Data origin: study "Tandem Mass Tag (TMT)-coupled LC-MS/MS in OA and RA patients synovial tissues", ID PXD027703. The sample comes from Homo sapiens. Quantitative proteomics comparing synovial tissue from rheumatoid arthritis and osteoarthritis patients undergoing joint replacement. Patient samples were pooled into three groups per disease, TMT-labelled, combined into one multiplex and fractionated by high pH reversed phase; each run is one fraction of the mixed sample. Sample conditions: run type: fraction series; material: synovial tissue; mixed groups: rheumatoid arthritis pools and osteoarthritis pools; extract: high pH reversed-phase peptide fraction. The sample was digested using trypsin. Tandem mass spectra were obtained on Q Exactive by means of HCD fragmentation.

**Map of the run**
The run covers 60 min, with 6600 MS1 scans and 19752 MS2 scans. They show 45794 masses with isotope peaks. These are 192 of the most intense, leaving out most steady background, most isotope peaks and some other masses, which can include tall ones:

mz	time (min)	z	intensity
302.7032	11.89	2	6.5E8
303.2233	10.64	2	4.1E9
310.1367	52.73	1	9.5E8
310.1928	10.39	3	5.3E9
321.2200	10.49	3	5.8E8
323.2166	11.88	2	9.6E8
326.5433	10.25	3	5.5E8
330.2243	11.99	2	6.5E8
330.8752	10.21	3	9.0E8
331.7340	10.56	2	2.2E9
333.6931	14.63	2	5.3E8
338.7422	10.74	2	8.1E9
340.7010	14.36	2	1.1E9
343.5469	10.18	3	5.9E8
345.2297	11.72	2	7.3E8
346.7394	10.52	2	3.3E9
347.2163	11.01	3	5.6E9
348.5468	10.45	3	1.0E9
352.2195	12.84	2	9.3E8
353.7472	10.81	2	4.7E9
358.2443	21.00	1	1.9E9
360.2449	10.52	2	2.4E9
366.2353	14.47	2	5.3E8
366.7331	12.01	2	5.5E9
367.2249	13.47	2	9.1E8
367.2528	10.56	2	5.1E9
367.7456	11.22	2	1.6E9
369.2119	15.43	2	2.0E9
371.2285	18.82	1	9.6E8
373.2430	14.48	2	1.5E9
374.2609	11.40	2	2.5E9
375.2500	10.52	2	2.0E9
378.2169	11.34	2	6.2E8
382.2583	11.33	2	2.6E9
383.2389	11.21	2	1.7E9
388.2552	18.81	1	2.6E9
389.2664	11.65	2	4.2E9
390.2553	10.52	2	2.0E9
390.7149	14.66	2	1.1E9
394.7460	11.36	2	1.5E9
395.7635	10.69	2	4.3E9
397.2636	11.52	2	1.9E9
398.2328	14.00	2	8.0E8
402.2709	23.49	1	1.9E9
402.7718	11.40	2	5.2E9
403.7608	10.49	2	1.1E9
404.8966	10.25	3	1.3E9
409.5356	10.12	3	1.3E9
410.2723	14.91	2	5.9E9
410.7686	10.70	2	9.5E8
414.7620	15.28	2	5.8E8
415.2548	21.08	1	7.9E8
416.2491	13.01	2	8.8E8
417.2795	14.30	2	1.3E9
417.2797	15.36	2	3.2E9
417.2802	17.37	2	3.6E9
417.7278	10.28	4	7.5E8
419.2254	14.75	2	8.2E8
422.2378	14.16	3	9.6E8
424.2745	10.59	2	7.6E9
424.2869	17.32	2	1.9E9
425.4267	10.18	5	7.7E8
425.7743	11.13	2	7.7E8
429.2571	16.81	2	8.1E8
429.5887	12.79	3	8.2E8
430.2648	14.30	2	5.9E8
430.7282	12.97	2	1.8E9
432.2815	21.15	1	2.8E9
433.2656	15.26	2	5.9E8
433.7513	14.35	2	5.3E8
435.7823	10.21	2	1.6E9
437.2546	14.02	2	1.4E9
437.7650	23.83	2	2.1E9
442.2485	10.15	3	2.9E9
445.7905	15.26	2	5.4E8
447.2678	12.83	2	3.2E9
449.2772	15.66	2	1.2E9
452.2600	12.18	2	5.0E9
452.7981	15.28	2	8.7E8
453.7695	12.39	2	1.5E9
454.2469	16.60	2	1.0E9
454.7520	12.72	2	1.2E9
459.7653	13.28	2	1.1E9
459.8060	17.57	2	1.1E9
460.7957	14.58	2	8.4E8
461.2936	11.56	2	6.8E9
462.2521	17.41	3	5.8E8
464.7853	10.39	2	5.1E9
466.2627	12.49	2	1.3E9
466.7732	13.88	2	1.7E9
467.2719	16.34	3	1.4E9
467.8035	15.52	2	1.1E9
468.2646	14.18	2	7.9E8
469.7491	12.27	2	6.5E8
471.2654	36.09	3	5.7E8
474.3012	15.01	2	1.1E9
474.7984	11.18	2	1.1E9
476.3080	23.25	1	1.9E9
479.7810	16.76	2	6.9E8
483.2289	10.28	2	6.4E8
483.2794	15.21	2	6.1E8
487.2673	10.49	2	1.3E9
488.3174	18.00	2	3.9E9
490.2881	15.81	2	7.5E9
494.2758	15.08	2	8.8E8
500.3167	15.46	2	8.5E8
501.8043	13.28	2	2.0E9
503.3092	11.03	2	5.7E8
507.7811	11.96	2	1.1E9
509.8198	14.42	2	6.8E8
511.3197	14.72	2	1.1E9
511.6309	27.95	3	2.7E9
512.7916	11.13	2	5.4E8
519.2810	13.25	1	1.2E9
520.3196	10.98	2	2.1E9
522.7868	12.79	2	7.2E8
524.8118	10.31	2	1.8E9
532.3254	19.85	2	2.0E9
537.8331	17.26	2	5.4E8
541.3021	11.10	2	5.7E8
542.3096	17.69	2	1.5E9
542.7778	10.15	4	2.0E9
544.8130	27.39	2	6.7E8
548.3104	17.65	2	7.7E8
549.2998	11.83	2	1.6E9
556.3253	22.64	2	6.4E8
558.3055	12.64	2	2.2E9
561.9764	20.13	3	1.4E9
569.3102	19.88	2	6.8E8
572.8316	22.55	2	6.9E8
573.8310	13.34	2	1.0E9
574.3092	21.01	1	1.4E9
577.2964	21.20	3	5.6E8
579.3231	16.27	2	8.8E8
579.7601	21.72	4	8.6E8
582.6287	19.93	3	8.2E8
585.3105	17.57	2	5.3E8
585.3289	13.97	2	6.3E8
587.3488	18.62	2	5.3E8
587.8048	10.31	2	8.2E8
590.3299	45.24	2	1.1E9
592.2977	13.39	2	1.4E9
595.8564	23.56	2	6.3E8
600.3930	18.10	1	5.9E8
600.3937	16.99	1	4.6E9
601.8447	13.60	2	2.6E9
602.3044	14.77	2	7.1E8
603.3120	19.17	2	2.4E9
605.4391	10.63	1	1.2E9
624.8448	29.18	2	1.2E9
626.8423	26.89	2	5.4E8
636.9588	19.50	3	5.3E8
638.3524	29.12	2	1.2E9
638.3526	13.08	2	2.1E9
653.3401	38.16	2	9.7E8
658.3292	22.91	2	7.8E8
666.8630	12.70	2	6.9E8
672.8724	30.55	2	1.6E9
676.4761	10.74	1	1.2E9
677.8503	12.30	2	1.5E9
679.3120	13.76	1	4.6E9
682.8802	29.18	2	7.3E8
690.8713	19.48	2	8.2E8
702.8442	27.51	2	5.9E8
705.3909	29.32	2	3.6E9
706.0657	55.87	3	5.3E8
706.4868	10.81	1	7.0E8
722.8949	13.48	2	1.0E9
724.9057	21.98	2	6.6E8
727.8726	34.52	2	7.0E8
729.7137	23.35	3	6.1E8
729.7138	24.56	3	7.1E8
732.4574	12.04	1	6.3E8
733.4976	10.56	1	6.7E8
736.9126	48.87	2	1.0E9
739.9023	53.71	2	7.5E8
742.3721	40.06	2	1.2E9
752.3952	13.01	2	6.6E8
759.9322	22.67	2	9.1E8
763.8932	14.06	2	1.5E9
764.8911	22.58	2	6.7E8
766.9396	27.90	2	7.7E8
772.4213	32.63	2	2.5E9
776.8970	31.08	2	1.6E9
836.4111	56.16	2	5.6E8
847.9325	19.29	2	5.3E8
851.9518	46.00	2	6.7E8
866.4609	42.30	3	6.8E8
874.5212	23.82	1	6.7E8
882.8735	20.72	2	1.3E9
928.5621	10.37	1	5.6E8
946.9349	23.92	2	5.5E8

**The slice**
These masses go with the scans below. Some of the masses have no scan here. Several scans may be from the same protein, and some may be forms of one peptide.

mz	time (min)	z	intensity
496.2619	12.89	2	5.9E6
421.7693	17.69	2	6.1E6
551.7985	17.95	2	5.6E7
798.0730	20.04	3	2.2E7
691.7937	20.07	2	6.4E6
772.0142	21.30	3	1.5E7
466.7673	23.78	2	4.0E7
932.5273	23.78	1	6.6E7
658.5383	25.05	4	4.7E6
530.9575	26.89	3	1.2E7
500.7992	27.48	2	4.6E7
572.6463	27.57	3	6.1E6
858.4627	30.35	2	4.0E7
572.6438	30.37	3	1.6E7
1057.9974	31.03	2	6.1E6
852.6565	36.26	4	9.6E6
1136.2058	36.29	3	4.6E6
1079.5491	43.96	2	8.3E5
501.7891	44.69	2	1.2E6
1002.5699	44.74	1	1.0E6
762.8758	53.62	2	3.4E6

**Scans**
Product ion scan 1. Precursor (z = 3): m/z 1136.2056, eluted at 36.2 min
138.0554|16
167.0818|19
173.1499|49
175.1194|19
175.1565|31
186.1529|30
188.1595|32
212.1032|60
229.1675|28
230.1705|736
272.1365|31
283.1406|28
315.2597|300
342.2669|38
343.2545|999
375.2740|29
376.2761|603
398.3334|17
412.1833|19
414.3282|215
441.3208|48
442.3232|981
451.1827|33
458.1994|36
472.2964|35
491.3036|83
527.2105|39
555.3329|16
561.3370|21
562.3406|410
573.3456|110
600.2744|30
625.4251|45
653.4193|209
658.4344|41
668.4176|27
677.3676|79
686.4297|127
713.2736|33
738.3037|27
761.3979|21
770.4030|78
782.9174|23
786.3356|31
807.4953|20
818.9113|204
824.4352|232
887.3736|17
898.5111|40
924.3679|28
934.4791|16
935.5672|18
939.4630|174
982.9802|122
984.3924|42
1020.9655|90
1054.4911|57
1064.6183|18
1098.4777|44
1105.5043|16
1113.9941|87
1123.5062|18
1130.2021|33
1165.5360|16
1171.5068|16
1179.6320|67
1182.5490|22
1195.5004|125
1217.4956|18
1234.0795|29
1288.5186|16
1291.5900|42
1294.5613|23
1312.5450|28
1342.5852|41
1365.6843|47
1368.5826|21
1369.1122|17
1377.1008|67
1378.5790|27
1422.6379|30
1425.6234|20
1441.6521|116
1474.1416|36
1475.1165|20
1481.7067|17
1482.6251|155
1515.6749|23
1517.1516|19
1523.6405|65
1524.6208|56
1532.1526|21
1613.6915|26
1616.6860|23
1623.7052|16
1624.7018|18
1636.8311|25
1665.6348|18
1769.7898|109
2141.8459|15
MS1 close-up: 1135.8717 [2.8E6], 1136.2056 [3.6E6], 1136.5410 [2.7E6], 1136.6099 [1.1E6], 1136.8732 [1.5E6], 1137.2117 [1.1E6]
Candidate: (+229.16)-LVPNPGQEDADRDGVGDVC(+57.02)QDDFDADK(+229.16) as its M+1 isotope 99%
Protein: Cartilage oligomeric matrix protein (COMP, P49747)
Peak identities: 212.1032 [int PN], 230.1705 [cleaved tag], 272.1365 [int DR], 283.1406 [int PGQ], 315.2597 [a1], 343.2545 [b1], 376.2761 [y1], 412.1833 [int PGQE], 414.3282 [a2], 442.3232 [b2], 458.1994 [int DADR], 491.3036 [y2], 527.2105 [int PGQED], 562.3406 [y3], 625.4251 [a4], 653.4193 [b4], 677.3676 [y4], 761.3979 [b12 2+], 807.4953 [b6], 818.9113 [b13 2+], 824.4352 [y5], 939.4630 [y6], 982.9802 [b17 2+], 1020.9655 [y16 2+], 1054.4911 [y7], 1113.9941 [y18 2+], 1130.2021 [parent-NH3 3+], 1171.5068 [y19 2+], 1179.6320 [b9], 1182.5490 [y8], 1234.0795 [b21 2+], 1291.5900 [b22 2+], 1342.5852 [y9], 1365.6843 [b11], 1368.5826 [y23-NH3 2+], 1377.1008 [y23 2+], 1422.6379 [b24 2+], 1441.6521 [y10], 1474.1416 [y25-NH3 2+], 1515.6749 [b26 2+], 1613.6915 [y12], 1636.8311 [b13], 1769.7898 [y14]

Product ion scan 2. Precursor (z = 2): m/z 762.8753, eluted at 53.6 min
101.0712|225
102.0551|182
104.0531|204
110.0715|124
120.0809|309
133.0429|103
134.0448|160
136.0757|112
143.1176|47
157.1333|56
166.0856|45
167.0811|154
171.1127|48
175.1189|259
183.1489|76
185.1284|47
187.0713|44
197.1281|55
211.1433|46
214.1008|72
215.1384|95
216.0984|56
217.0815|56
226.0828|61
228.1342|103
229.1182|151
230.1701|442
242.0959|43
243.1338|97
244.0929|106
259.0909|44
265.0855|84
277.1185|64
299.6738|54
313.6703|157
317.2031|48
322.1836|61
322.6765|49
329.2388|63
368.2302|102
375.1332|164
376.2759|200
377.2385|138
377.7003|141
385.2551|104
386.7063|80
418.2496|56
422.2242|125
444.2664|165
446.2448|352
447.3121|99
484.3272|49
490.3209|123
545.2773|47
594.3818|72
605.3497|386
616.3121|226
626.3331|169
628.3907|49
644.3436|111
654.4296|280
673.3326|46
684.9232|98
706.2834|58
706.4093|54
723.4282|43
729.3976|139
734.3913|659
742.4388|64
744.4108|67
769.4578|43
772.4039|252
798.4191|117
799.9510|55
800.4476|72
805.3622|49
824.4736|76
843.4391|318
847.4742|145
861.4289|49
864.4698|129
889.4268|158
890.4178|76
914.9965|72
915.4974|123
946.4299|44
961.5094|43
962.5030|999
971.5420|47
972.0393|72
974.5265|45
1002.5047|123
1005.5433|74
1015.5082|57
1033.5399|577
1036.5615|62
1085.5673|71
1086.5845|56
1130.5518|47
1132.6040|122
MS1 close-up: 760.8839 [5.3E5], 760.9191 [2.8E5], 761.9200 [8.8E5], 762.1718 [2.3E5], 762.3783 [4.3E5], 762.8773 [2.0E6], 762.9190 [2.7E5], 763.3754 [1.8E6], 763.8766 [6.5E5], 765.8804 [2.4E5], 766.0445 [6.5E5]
Candidate: (+229.16)-FLDELDAVQMD 99%
Protein: DNA-directed RNA polymerases I and III subunit RPAC1 (POLR1C, O15160)
Peak identities: 101.0712 [imm Q], 102.0551 [imm E], 104.0531 [imm M], 120.0809 [imm F], 134.0448 [y1], 230.1701 [cleaved tag], 265.0855 [y2], 375.1332 [y3-H2O], 377.2385 [b1], 490.3209 [b2], 605.3497 [b3], 734.3913 [b4], 847.4742 [b5], 962.5030 [b6], 1005.5433 [a7], 1033.5399 [b7], 1132.6040 [b8]

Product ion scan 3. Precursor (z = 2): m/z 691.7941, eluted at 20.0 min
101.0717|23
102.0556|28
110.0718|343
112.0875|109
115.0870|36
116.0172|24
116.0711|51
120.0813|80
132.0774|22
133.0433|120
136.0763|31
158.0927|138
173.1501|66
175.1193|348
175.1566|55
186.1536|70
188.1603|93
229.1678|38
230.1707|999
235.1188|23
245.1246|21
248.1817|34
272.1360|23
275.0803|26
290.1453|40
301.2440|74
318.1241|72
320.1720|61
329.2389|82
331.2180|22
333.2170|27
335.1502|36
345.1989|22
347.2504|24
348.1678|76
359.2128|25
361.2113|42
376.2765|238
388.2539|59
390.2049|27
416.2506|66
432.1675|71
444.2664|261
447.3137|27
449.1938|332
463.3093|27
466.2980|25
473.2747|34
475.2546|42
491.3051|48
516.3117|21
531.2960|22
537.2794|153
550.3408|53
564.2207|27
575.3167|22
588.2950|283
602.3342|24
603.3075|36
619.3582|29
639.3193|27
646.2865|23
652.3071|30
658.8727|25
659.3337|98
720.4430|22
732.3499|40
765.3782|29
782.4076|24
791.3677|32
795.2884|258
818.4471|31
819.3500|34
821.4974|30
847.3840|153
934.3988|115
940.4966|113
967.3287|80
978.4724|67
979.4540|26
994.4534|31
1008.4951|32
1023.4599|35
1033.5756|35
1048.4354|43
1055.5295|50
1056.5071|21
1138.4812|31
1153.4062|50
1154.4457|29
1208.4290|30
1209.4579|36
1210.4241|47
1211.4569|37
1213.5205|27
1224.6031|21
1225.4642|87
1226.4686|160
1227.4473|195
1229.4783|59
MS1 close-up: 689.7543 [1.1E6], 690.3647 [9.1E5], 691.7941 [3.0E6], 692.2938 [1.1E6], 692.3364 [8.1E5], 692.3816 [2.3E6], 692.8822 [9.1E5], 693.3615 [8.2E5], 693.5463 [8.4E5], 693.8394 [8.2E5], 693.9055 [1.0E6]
Candidate: (+229.16)-WGDAC(+57.02)DNC(+57.02)R 99%
Protein: Cartilage oligomeric matrix protein (COMP, P49747)
Peak identities: 112.0875 [imm R-NH3], 133.0433 [imm C(cam)], 158.0927 [y1-NH3], 175.1193 [y1], 230.1707 [cleaved tag], 318.1241 [y2-NH3], 335.1502 [y2], 388.2539 [a1], 416.2506 [b1], 432.1675 [y3-NH3], 449.1938 [y3], 473.2747 [b2], 564.2207 [y4], 588.2950 [b3], 659.3337 [b4], 795.2884 [y6], 934.3988 [b6], 967.3287 [y8], 1048.4354 [b7]

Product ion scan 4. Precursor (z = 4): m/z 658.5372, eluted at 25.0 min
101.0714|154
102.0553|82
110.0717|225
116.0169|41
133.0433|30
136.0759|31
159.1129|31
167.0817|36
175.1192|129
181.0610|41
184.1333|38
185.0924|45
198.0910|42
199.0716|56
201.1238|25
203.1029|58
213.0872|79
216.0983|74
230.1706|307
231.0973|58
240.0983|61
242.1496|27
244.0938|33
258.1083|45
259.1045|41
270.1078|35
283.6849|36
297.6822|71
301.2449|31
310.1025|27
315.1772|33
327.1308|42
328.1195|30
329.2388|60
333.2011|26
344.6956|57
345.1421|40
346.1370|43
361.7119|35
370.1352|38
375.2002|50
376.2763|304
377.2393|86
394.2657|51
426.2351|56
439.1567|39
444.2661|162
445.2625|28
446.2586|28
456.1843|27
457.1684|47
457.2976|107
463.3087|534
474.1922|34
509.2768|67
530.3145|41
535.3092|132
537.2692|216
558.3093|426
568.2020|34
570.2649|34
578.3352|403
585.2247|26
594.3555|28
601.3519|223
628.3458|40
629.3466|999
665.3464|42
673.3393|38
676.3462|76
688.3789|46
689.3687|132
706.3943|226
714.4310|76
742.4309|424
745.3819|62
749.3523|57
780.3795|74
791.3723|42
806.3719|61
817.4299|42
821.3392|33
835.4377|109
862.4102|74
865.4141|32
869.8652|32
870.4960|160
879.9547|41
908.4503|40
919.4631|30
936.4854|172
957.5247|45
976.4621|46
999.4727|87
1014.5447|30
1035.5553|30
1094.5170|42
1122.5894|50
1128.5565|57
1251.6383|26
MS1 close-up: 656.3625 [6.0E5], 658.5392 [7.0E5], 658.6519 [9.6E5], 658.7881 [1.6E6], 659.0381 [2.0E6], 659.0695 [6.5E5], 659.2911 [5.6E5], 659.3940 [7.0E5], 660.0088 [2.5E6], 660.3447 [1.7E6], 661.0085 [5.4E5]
Candidate: (+229.16)-FC(+57.02)PDGSPSEC(+57.02)HEHADC(+57.02)VLER 90%
Protein: Cartilage oligomeric matrix protein (COMP, P49747)
Peak identities: 102.0553 [imm E], 110.0717 [imm H], 133.0433 [imm C(cam)], 175.1192 [y1], 230.1706 [cleaved tag], 377.2393 [b1], 509.2768 [a2], 537.2692 [b2], 676.3462 [y5], 749.3523 [b4], 791.3723 [y6], 806.3719 [b5], 821.3392 [y13 2+], 862.4102 [y7], 869.8652 [y14 2+], 999.4727 [y8]

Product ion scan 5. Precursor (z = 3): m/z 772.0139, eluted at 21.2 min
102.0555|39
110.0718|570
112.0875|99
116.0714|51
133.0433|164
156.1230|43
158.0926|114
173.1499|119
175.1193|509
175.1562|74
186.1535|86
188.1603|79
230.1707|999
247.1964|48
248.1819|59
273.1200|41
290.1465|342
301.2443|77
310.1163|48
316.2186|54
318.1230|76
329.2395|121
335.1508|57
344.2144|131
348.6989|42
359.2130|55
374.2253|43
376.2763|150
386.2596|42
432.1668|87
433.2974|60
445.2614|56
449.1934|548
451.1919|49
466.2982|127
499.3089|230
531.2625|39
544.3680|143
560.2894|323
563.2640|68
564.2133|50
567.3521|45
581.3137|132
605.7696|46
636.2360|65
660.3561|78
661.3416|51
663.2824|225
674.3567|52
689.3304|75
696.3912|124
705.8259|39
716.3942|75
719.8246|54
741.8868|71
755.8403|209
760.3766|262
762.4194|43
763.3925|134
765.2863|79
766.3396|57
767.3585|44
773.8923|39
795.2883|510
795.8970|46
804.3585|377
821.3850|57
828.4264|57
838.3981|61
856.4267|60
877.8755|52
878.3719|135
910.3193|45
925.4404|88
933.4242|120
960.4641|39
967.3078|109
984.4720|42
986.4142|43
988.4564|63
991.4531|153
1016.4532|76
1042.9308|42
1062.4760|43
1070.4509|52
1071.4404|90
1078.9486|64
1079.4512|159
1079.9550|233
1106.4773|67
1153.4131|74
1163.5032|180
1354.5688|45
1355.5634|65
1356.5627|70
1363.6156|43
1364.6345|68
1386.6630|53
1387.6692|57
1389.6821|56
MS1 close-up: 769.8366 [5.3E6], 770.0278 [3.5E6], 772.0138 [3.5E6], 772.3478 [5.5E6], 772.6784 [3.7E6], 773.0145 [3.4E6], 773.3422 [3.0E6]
Compared with scan 3, the neutral mass is about 931.45 Da heavier. Recurring here: that scan's y1, y2, y3 and y6.
Candidate: (+229.16)-NTDEDK(+229.16)WGDAC(+57.02)DNC(+57.02)R 99%
Protein: Cartilage oligomeric matrix protein (COMP, P49747)
Peak identities: 102.0555 [imm E], 112.0875 [imm R-NH3], 133.0433 [imm C(cam)], 158.0926 [y1-NH3], 175.1193 [y1], 230.1707 [cleaved tag], 316.2186 [a1], 318.1230 [y2-NH3], 335.1508 [y2], 344.2144 [b1], 432.1668 [y3-NH3], 445.2614 [b2], 449.1934 [y3], 560.2894 [b3], 581.3137 [b6 2+], 661.3416 [a4], 674.3567 [b7 2+], 689.3304 [b4], 716.3942 [int DK(+229.16)WG], 755.8403 [y10 2+], 760.3766 [b9 2+], 766.3396 [parent-NH3 3+], 795.2883 [y6], 795.8970 [b10 2+], 804.3585 [b5], 877.8755 [y12 2+], 910.3193 [y7], 933.4242 [b12 2+], 1070.4509 [b14 2+], 1153.4131 [y9]
Another precursor seems to contribute: (+229.16)-VHTEC(+57.02)C(+57.02)HGDLLEC(+57.02)ADDR/3 at m/z 772.67, with 290.1465 [y2], 466.2982 [b2], 696.3912 [b4], 765.2863 [y6], 878.3719 [y7], 991.4531 [y8], 1016.4532 [b6], 1106.4773 [y9], 1163.5032 [y10]

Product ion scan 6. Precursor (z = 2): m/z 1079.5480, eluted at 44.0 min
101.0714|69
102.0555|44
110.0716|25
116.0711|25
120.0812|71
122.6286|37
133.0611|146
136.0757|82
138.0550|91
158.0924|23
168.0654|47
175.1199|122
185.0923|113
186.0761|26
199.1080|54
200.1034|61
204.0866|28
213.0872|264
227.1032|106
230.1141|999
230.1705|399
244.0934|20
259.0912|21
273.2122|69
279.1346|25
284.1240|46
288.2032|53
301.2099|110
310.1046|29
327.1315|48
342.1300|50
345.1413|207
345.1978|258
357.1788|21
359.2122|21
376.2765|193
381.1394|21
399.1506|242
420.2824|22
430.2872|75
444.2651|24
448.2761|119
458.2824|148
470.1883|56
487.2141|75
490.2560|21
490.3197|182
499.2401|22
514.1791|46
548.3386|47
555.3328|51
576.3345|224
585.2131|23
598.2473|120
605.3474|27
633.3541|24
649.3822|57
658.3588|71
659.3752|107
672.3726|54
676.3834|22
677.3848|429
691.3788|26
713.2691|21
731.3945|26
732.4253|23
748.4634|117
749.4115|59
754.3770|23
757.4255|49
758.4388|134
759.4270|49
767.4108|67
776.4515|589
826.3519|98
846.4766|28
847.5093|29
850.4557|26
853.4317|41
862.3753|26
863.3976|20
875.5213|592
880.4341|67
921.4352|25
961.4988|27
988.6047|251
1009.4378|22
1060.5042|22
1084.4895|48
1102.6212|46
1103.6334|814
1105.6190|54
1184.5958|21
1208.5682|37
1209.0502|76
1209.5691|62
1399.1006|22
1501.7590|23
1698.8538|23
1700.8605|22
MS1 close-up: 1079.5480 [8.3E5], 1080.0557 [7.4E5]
Candidate: (+229.16)-AFQTVVLDPEGDAQIDPN 99%
Protein: Cartilage oligomeric matrix protein (COMP, P49747)
Peak identities: 101.0714 [imm Q], 102.0555 [imm E], 120.0812 [imm F], 133.0611 [y1], 199.1080 [int PE-CO], 200.1034 [int AQ], 213.0872 [y2-NH3], 227.1032 [int PE], 230.1141 [y2], 230.1705 [cleaved tag], 244.0934 [int GDA], 273.2122 [a1], 284.1240 [int PEG], 301.2099 [b1], 327.1315 [y3-H2O], 342.1300 [int DPE], 345.1413 [y3], 357.1788 [int QID], 399.1506 [int DPEG], 420.2824 [a2], 448.2761 [b2], 470.1883 [int PEGDA], 548.3386 [a3], 576.3345 [b3], 598.2473 [int PEGDAQ], 659.3752 [b4-H2O], 677.3848 [b4], 758.4388 [b5-H2O], 759.4270 [b5-NH3], 776.4515 [b5], 875.5213 [b6], 988.6047 [b7], 1103.6334 [b8], 1700.8605 [b14]

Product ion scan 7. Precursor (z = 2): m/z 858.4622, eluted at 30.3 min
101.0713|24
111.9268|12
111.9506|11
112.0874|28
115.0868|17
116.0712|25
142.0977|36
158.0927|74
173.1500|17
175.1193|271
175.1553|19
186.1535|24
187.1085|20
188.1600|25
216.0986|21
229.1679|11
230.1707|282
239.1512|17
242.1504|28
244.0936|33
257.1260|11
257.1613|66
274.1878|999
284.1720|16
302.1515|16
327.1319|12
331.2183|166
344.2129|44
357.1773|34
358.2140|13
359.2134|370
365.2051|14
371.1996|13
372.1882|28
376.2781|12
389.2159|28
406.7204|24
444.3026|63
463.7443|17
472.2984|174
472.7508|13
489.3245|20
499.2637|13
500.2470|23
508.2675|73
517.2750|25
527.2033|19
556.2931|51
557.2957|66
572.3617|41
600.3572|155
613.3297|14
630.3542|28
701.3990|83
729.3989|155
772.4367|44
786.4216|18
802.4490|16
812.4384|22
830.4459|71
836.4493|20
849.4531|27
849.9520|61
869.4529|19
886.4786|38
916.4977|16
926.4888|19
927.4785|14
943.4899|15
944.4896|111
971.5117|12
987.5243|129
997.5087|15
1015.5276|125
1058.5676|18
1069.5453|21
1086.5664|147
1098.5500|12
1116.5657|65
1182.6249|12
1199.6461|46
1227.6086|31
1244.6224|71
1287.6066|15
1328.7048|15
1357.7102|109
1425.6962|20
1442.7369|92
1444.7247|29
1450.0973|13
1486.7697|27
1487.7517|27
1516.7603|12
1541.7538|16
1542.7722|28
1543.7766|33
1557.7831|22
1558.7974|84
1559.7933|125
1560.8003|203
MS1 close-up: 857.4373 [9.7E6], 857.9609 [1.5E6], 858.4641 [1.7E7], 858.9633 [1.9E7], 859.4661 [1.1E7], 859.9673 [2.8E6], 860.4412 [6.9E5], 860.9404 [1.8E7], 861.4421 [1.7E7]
Candidate: (+229.16)-ELQETNAALQDVR 99%
Protein: Cartilage oligomeric matrix protein (COMP, P49747)
Peak identities: 101.0713 [imm Q], 112.0874 [imm R-NH3], 158.0927 [y1-NH3], 175.1193 [y1], 216.0986 [int TN], 230.1707 [cleaved tag], 242.1504 [int LQ], 244.0936 [int QD], 257.1260 [int NAA], 257.1613 [y2-NH3], 274.1878 [y2], 331.2183 [a1], 357.1773 [int LQD], 359.2134 [b1], 372.1882 [y3-NH3], 389.2159 [y3], 444.3026 [a2], 472.2984 [b2], 499.2637 [y4-H2O], 500.2470 [y4-NH3], 517.2750 [y4], 572.3617 [a3], 600.3572 [b3], 613.3297 [y5-NH3], 630.3542 [y5], 701.3990 [y6], 729.3989 [b4], 772.4367 [y7], 802.4490 [a5], 812.4384 [b5-H2O], 830.4459 [b5], 849.4531 [parent-H2O 2+], 849.9520 [parent-NH3 2+], 869.4529 [y8-NH3], 886.4786 [y8], 916.4977 [a6], 926.4888 [b6-H2O], 944.4896 [b6], 987.5243 [y9], 997.5087 [b7-H2O], 1015.5276 [b7], 1058.5676 [a8], 1069.5453 [b8-NH3], 1086.5664 [b8], 1098.5500 [y10-H2O], 1116.5657 [y10], 1182.6249 [b9-NH3], 1199.6461 [b9], 1227.6086 [y11-NH3], 1244.6224 [y11], 1357.7102 [y12], 1442.7369 [b11]

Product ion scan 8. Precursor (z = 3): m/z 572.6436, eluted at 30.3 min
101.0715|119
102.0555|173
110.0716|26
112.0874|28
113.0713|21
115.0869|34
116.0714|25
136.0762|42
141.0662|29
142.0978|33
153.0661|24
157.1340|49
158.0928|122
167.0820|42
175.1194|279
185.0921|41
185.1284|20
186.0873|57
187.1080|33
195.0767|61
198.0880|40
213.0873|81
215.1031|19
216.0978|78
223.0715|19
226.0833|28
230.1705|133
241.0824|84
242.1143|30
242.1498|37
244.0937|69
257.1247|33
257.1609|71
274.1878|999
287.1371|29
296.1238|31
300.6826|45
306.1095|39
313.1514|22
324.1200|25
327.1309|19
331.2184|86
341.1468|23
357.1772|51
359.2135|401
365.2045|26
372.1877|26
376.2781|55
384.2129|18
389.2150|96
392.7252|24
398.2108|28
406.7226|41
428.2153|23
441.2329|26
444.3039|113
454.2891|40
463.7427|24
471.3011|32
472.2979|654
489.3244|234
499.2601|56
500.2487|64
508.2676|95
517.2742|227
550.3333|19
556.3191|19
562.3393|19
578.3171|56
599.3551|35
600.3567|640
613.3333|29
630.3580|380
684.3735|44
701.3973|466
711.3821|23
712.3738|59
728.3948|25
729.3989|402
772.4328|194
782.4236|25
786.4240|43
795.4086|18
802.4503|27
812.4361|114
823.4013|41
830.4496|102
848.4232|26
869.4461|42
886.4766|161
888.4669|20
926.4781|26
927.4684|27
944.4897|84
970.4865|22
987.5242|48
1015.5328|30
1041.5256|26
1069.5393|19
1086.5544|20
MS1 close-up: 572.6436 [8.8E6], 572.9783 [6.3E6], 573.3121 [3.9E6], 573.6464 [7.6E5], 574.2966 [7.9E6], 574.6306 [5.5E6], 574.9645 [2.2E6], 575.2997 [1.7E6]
The same neutral mass as scan 7, at another charge and at about the same time. Recurring here: that scan's y2, y3, y4, y5, y6, y7, y8 and y9.
Candidate: (+229.16)-ELQETNAALQDVR 99%
Protein: Cartilage oligomeric matrix protein (COMP, P49747)
Peak identities: 101.0715 [imm Q], 102.0555 [imm E], 112.0874 [imm R-NH3], 157.1340 [int AL-CO], 158.0928 [y1-NH3], 175.1194 [y1], 185.1284 [int AL], 186.0873 [int NA], 187.1080 [int DV-CO], 198.0880 [int TN-H2O], 215.1031 [int DV], 216.0978 [int TN], 230.1705 [cleaved tag], 242.1498 [int LQ], 244.0937 [int QD], 257.1247 [int NAA], 257.1609 [y2-NH3], 274.1878 [y2], 287.1371 [int TNA], 331.2184 [a1], 357.1772 [int LQD], 359.2135 [b1], 372.1877 [y3-NH3], 389.2150 [y3], 428.2153 [int ALQD], 444.3039 [a2], 454.2891 [b2-H2O], 472.2979 [b2], 499.2601 [y4-H2O], 500.2487 [y4-NH3], 517.2742 [y4], 600.3567 [b3], 613.3333 [y5-NH3], 630.3580 [y5], 684.3735 [y6-NH3], 701.3973 [y6], 711.3821 [b4-H2O], 712.3738 [b4-NH3], 729.3989 [b4], 772.4328 [y7], 802.4503 [a5], 812.4361 [b5-H2O], 830.4496 [b5], 869.4461 [y8-NH3], 886.4766 [y8], 926.4781 [b6-H2O], 927.4684 [b6-NH3], 944.4897 [b6], 987.5242 [y9], 1015.5328 [b7], 1069.5393 [b8-NH3]

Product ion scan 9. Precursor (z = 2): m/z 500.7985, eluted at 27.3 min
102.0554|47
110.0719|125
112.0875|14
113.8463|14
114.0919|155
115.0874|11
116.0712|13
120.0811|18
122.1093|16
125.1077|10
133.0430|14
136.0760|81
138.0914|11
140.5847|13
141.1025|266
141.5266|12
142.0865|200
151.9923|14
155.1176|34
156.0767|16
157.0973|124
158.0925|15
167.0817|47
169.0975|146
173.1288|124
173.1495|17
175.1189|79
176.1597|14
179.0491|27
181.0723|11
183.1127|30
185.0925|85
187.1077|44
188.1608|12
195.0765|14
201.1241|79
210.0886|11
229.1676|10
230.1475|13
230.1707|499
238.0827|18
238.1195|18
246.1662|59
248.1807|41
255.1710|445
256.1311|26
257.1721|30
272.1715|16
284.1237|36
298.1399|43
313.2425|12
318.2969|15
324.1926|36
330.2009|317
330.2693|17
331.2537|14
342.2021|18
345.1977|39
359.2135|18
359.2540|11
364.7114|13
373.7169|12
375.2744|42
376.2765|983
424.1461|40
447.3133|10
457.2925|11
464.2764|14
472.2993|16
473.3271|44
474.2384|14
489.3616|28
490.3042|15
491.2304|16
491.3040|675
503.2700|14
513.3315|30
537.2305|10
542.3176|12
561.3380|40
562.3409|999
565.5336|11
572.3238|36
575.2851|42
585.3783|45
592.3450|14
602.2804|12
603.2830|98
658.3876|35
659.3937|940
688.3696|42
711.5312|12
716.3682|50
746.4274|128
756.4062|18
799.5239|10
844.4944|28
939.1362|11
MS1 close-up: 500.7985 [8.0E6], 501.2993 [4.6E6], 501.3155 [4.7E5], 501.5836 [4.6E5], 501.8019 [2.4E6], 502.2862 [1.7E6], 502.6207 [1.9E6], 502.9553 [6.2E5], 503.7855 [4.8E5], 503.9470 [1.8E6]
Candidate: (+42.01)-VLSPADK(+229.16) 99%
Protein: Hemoglobin subunit alpha (HBA1, P69905) (or a close relative)
Peak identities: 114.0919 [a1], 141.1025 [int PA-CO], 142.0865 [b1], 157.0973 [int SP-CO], 167.0817 [int SP-H2O], 169.0975 [int PA], 173.1288 [int LS-CO], 183.1127 [int LS-H2O], 185.0925 [int SP], 201.1241 [int LS], 230.1707 [cleaved tag], 238.1195 [int SPA-H2O], 255.1710 [b2], 256.1311 [int SPA], 284.1237 [int PAD], 324.1926 [b3-H2O], 330.2009 [y4 2+], 342.2021 [b3], 359.2540 [y1-NH3], 364.7114 [y5-H2O 2+], 373.7169 [y5 2+], 376.2765 [y1], 491.3040 [y2], 562.3409 [y3], 659.3937 [y4], 746.4274 [y5]

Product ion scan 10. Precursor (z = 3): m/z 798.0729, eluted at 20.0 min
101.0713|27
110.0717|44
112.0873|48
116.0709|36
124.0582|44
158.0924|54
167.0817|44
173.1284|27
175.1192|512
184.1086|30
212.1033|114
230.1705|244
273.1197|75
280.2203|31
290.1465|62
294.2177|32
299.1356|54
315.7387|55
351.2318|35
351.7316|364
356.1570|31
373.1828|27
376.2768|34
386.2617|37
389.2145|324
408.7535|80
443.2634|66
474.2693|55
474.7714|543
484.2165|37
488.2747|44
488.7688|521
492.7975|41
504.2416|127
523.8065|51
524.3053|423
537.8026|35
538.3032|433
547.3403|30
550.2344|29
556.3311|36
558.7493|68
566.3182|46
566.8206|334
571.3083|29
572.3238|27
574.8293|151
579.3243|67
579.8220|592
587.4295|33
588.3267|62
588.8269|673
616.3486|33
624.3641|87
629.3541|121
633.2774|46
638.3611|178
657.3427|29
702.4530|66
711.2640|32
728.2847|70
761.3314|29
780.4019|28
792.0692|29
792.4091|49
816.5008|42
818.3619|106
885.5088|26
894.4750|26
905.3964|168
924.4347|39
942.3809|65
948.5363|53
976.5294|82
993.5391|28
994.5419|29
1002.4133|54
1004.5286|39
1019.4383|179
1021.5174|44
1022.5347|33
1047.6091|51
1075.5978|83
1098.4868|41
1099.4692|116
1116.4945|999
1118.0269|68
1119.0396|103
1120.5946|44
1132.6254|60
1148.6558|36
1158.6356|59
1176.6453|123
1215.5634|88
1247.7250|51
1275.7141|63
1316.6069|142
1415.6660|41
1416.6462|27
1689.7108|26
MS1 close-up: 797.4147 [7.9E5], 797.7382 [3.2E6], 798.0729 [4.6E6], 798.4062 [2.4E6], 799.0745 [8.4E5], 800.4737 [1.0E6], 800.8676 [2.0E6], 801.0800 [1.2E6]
Candidate: (+229.16)-K(+229.16)DNC(+57.02)VTVPNSGQEDVDR as its M+1 isotope 99%
Protein: Cartilage oligomeric matrix protein (COMP, P49747)
Peak identities: 101.0713 [imm Q], 112.0873 [imm R-NH3], 158.0924 [y1-NH3], 175.1192 [y1], 184.1086 [int PN-CO], 212.1033 [int PN], 230.1705 [cleaved tag], 273.1197 [y2-NH3], 290.1465 [y2], 294.2177 [b1 2+], 299.1356 [int PNS], 351.7316 [b2 2+], 356.1570 [int PNSG], 389.2145 [y3], 408.7535 [b3 2+], 484.2165 [int PNSGQ], 488.7688 [b4 2+], 504.2416 [y4], 538.3032 [b5 2+], 550.2344 [y10-NH3 2+], 558.7493 [y10 2+], 579.8220 [b6-H2O 2+], 587.4295 [b1], 588.8269 [b6 2+], 629.3541 [b7-H2O 2+], 638.3611 [b7 2+], 702.4530 [b2], 792.0692 [parent-NH3 3+], 792.4091 [parent-NH3 3+ M+1], 816.5008 [b3], 818.3619 [y7], 905.3964 [y8], 948.5363 [a4], 976.5294 [b4], 1002.4133 [y9-NH3], 1019.4383 [y9], 1047.6091 [a5], 1075.5978 [b5], 1098.4868 [y10-H2O], 1099.4692 [y10-NH3], 1116.4945 [y10], 1148.6558 [a6], 1158.6356 [b6-H2O], 1176.6453 [b6], 1215.5634 [y11], 1247.7250 [a7], 1275.7141 [b7], 1316.6069 [y12], 1415.6660 [y13]

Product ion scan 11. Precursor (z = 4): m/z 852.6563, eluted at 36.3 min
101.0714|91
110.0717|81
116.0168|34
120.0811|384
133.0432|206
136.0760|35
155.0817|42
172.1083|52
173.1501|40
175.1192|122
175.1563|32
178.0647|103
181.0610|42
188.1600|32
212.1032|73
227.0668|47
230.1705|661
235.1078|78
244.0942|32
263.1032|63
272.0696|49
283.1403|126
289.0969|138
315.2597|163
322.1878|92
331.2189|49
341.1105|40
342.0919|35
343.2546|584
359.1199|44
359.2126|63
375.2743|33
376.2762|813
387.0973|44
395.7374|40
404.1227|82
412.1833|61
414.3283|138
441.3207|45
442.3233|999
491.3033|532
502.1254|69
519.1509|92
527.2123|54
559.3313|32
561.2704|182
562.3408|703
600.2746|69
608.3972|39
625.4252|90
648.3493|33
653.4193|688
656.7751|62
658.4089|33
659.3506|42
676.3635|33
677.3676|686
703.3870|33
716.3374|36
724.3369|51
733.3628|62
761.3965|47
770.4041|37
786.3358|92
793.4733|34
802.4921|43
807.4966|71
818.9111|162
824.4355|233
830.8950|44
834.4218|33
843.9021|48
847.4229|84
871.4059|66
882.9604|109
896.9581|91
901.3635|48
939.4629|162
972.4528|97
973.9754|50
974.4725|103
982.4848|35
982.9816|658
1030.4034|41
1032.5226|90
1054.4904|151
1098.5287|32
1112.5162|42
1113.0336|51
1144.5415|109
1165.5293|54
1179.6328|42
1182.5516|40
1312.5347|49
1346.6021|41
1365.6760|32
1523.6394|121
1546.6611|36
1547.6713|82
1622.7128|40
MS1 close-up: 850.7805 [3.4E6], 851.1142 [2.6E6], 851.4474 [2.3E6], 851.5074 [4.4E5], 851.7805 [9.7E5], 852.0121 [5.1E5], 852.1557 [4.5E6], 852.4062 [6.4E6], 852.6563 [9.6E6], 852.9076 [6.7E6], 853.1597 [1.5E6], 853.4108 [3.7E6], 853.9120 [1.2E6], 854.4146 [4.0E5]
Candidate: (+229.16)-LVPNPGQEDADRDGVGDVC(+57.02)QDDFDADK(+229.16) as its M+2 isotope 99%
Protein: Cartilage oligomeric matrix protein (COMP, P49747)
Peak identities: 101.0714 [imm Q], 120.0811 [imm F], 133.0432 [imm C(cam)], 155.0817 [int PG], 212.1032 [int PN], 230.1705 [cleaved tag], 235.1078 [int DF-CO], 244.0942 [int QD], 263.1032 [int DF], 283.1403 [int PGQ], 289.0969 [int C(+57.02)Q], 315.2597 [a1], 343.2546 [b1], 359.1199 [int QDD], 376.2762 [y1], 404.1227 [int C(+57.02)QD], 412.1833 [int PGQE], 414.3283 [a2], 442.3233 [b2], 491.3033 [y2], 519.1509 [int C(+57.02)QDD], 527.2123 [int PGQED], 562.3408 [y3], 625.4252 [a4], 653.4193 [b4], 659.3506 [y4-H2O], 677.3676 [y4], 761.3965 [b12 2+], 807.4966 [b6], 818.9111 [b13 2+], 824.4355 [y5], 847.4229 [b14 2+], 896.9581 [b15 2+], 939.4629 [y6], 973.9754 [b17-H2O 2+], 974.4725 [b17-NH3 2+], 982.9816 [b17 2+], 1032.5226 [b18 2+], 1054.4904 [y7], 1165.5293 [y8-NH3], 1179.6328 [b9], 1182.5516 [y8], 1365.6760 [b11]

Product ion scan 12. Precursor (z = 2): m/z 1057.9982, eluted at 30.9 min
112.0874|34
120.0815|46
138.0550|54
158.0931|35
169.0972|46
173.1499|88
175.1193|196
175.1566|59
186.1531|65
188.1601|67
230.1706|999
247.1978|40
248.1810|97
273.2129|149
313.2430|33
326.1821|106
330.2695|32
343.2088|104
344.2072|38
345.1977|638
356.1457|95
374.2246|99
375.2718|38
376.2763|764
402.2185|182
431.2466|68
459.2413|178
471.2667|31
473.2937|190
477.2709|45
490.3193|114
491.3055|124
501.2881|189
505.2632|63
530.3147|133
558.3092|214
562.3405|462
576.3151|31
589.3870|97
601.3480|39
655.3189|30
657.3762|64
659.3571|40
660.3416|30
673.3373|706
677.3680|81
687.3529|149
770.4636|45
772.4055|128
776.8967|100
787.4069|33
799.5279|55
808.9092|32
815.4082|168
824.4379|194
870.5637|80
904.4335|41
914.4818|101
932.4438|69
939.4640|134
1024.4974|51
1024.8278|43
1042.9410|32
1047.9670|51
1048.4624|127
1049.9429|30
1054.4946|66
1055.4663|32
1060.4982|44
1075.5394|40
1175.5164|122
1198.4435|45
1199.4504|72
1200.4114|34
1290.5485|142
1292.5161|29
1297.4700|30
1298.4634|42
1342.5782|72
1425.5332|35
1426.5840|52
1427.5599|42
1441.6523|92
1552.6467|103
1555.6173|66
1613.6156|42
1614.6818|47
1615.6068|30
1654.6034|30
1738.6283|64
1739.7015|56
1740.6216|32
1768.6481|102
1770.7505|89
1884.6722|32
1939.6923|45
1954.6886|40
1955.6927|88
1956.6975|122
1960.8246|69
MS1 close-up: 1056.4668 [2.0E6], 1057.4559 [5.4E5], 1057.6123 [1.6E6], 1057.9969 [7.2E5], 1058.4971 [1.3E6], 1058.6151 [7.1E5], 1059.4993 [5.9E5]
Candidate: (+229.16)-DGVGDVC(+57.02)QDDFDADK(+229.16) as its M+1 isotope 99%
Protein: Cartilage oligomeric matrix protein (COMP, P49747)
Peak identities: 120.0815 [imm F], 230.1706 [cleaved tag], 345.1977 [b1], 374.2246 [a2], 376.2763 [y1], 402.2185 [b2], 473.2937 [a3], 491.3055 [y2], 501.2881 [b3], 530.3147 [a4], 558.3092 [b4], 562.3405 [y3], 659.3571 [y4-H2O], 660.3416 [y4-NH3], 673.3373 [b5], 677.3680 [y4], 772.4055 [b6], 824.4379 [y5], 932.4438 [b7], 939.4640 [y6], 1054.4946 [y7], 1060.4982 [b8], 1175.5164 [b9], 1290.5485 [b10], 1342.5782 [y9], 1441.6523 [y10], 1552.6467 [b12]

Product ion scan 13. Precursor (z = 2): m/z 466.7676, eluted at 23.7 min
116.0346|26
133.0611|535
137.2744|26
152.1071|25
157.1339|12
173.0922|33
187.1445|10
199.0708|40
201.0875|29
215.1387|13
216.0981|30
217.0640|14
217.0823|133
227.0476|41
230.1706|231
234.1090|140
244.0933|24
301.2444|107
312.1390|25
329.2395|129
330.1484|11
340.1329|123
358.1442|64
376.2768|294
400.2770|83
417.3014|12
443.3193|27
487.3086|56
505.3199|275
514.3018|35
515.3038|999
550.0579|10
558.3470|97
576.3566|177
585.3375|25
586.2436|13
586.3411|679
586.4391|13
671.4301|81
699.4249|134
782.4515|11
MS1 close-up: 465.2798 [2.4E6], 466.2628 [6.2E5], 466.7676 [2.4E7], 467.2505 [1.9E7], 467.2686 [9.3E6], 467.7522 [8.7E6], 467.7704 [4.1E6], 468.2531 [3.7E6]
Candidate: (+229.16)-VADALTN 99%
Protein: Hemoglobin subunit alpha (HBA1, P69905) (or a close relative)
Peak identities: 116.0346 [y1-NH3], 133.0611 [y1], 187.1445 [int LT-CO], 215.1387 [int LT], 216.0981 [y2-H2O], 217.0823 [y2-NH3], 230.1706 [cleaved tag], 234.1090 [y2], 301.2444 [a1], 329.2395 [b1], 400.2770 [b2], 487.3086 [a3], 515.3038 [b3], 558.3470 [a4], 586.3411 [b4], 671.4301 [a5], 699.4249 [b5]

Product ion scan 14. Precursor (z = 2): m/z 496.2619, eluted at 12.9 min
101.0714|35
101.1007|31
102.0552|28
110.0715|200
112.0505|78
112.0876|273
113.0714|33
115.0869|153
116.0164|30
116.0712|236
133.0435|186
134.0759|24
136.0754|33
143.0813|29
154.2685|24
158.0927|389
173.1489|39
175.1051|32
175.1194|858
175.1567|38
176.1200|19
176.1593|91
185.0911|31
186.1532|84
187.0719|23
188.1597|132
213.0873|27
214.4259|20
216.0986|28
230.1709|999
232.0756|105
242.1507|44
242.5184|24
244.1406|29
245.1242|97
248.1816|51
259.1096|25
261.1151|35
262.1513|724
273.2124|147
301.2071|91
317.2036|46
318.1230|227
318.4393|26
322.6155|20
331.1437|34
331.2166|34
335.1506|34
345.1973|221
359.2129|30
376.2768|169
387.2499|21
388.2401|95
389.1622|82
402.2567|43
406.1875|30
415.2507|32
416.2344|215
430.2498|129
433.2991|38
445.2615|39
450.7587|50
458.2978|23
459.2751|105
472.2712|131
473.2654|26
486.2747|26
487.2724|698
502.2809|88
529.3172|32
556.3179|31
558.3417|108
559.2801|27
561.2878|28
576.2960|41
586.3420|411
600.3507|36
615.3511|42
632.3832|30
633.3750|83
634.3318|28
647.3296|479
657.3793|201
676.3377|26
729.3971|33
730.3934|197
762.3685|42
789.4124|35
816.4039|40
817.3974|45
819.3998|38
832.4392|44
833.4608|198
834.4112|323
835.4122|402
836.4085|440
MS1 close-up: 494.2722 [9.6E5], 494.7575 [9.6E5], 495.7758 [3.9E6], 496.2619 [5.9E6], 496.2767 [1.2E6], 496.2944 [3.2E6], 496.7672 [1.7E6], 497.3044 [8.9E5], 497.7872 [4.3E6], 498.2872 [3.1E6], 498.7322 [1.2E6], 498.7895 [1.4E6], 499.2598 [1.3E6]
Candidate: (+229.16)-DAAVAC(+57.02)R 99%
Protein: Soluble scavenger receptor cysteine-rich domain-containing protein SSC5D (SSC5D, A1L4H1)
Peak identities: 112.0876 [imm R-NH3], 133.0435 [imm C(cam)], 158.0927 [y1-NH3], 175.1194 [y1], 230.1709 [cleaved tag], 242.1507 [int AAV], 317.2036 [a1], 318.1230 [y2-NH3], 331.1437 [int VAC(+57.02)], 335.1506 [y2], 345.1973 [b1], 388.2401 [a2], 389.1622 [y3-NH3], 406.1875 [y3], 416.2344 [b2], 459.2751 [a3], 487.2724 [b3], 576.2960 [y5], 586.3420 [b4], 647.3296 [y6], 657.3793 [b5]

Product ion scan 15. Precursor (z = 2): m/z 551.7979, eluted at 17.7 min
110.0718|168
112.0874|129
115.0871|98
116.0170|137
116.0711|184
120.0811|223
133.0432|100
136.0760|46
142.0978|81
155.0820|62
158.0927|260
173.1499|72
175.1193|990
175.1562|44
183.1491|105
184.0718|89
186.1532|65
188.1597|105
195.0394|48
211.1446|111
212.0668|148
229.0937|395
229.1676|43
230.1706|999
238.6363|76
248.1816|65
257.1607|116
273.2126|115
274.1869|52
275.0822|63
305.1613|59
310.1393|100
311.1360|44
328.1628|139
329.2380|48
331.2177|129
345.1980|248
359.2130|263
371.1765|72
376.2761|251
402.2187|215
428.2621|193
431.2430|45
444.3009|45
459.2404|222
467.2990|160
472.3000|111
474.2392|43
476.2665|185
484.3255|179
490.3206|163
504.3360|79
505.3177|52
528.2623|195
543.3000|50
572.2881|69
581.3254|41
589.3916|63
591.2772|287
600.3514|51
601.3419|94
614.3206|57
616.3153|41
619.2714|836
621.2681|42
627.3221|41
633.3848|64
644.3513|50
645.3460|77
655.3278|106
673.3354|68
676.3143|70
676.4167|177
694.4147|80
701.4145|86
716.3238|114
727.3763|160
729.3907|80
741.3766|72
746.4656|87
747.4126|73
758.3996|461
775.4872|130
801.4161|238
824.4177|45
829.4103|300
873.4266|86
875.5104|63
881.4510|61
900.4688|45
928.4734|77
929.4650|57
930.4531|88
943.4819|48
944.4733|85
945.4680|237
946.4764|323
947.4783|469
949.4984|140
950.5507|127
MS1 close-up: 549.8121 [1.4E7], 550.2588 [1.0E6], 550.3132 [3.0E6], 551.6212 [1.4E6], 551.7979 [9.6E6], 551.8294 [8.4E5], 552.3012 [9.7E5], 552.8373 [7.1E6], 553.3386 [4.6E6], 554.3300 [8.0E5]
Candidate: (+229.16)-DNC(+57.02)PLVR 99%
Protein: Cartilage oligomeric matrix protein (COMP, P49747)
Peak identities: 112.0874 [imm R-NH3], 133.0432 [imm C(cam)], 158.0927 [y1-NH3], 175.1193 [y1], 230.1706 [cleaved tag], 257.1607 [y2-NH3], 274.1869 [y2], 345.1980 [b1], 371.1765 [int C(+57.02)PL], 431.2430 [a2], 459.2404 [b2], 467.2990 [y4-NH3], 484.3255 [y4], 591.2772 [a3], 619.2714 [b3], 644.3513 [y5], 716.3238 [b4], 741.3766 [y6-NH3], 758.3996 [y6], 801.4161 [a5], 829.4103 [b5], 928.4734 [b6]

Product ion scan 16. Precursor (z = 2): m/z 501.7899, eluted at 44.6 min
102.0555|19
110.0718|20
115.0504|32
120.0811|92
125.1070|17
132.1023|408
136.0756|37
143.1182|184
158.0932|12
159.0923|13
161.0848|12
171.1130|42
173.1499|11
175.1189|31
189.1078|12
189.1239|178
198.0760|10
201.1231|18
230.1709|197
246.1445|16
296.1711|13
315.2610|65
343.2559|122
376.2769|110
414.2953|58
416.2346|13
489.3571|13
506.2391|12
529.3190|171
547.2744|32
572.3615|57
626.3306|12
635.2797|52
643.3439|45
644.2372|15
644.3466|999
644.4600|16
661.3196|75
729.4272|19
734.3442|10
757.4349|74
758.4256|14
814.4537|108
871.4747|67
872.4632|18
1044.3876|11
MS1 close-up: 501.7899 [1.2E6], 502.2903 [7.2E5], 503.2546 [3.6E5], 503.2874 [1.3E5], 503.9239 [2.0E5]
Candidate: (+229.16)-LADDLGGL 99%
Protein: Isoform 2 of Caspase recruitment domain-containing protein 19 (CARD19, Q96LW7-2)
Peak identities: 115.0504 [int GG], 132.1023 [y1], 171.1130 [y2-H2O], 189.1239 [y2], 230.1709 [cleaved tag], 246.1445 [y3], 315.2610 [a1], 343.2559 [b1], 414.2953 [b2], 529.3190 [b3], 626.3306 [b4-H2O], 644.3466 [b4], 757.4349 [b5], 814.4537 [b6], 871.4747 [b7]

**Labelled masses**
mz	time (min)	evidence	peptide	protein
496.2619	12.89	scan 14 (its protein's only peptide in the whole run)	(+229.16)-DAAVAC(+57.02)R	SSC5D (rests on one peptide)
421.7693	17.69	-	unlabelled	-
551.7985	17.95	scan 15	(+229.16)-DNC(+57.02)PLVR	COMP
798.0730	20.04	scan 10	(+229.16)-K(+229.16)DNC(+57.02)VTVPNSGQEDVDR as its M+1 isotope	COMP
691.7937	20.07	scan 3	(+229.16)-WGDAC(+57.02)DNC(+57.02)R	COMP
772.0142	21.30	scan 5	(+229.16)-NTDEDK(+229.16)WGDAC(+57.02)DNC(+57.02)R	COMP
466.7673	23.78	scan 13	(+229.16)-VADALTN	HBA1 (or a close relative)
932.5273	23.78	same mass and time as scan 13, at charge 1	(+229.16)-VADALTN	HBA1 (or a close relative)
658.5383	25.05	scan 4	(+229.16)-FC(+57.02)PDGSPSEC(+57.02)HEHADC(+57.02)VLER	COMP
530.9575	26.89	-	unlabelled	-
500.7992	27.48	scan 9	(+42.01)-VLSPADK(+229.16)	HBA1 (or a close relative)
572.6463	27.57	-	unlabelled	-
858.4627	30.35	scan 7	(+229.16)-ELQETNAALQDVR	COMP
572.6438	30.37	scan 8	(+229.16)-ELQETNAALQDVR	COMP
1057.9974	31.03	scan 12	(+229.16)-DGVGDVC(+57.02)QDDFDADK(+229.16) as its M+1 isotope	COMP
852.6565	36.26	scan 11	(+229.16)-LVPNPGQEDADRDGVGDVC(+57.02)QDDFDADK(+229.16) as its M+2 isotope	COMP
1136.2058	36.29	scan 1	(+229.16)-LVPNPGQEDADRDGVGDVC(+57.02)QDDFDADK(+229.16) as its M+1 isotope	COMP
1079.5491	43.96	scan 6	(+229.16)-AFQTVVLDPEGDAQIDPN	COMP
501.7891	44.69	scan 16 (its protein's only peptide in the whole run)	(+229.16)-LADDLGGL	CARD19 (rests on one peptide)
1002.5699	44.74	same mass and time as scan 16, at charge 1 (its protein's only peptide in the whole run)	(+229.16)-LADDLGGL	CARD19 (rests on one peptide)
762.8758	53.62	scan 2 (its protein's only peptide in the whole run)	(+229.16)-FLDELDAVQMD	POLR1C (rests on one peptide)

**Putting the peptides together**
- Scans 1, 3, 4, 5, 6, 7, 8, 10, 11, 12 and 15: 9 peptides of Cartilage oligomeric matrix protein (COMP, P49747). These scans cover residues 37-49, 228-247, 289-305, 326-332, 338-352, 486-512 and 533-550 of its 757 residues.
- Scans 9 and 13: 2 peptides of Hemoglobin subunit alpha (HBA1, P69905). These scans cover residues 2-8 and 63-69 of its 142 residues.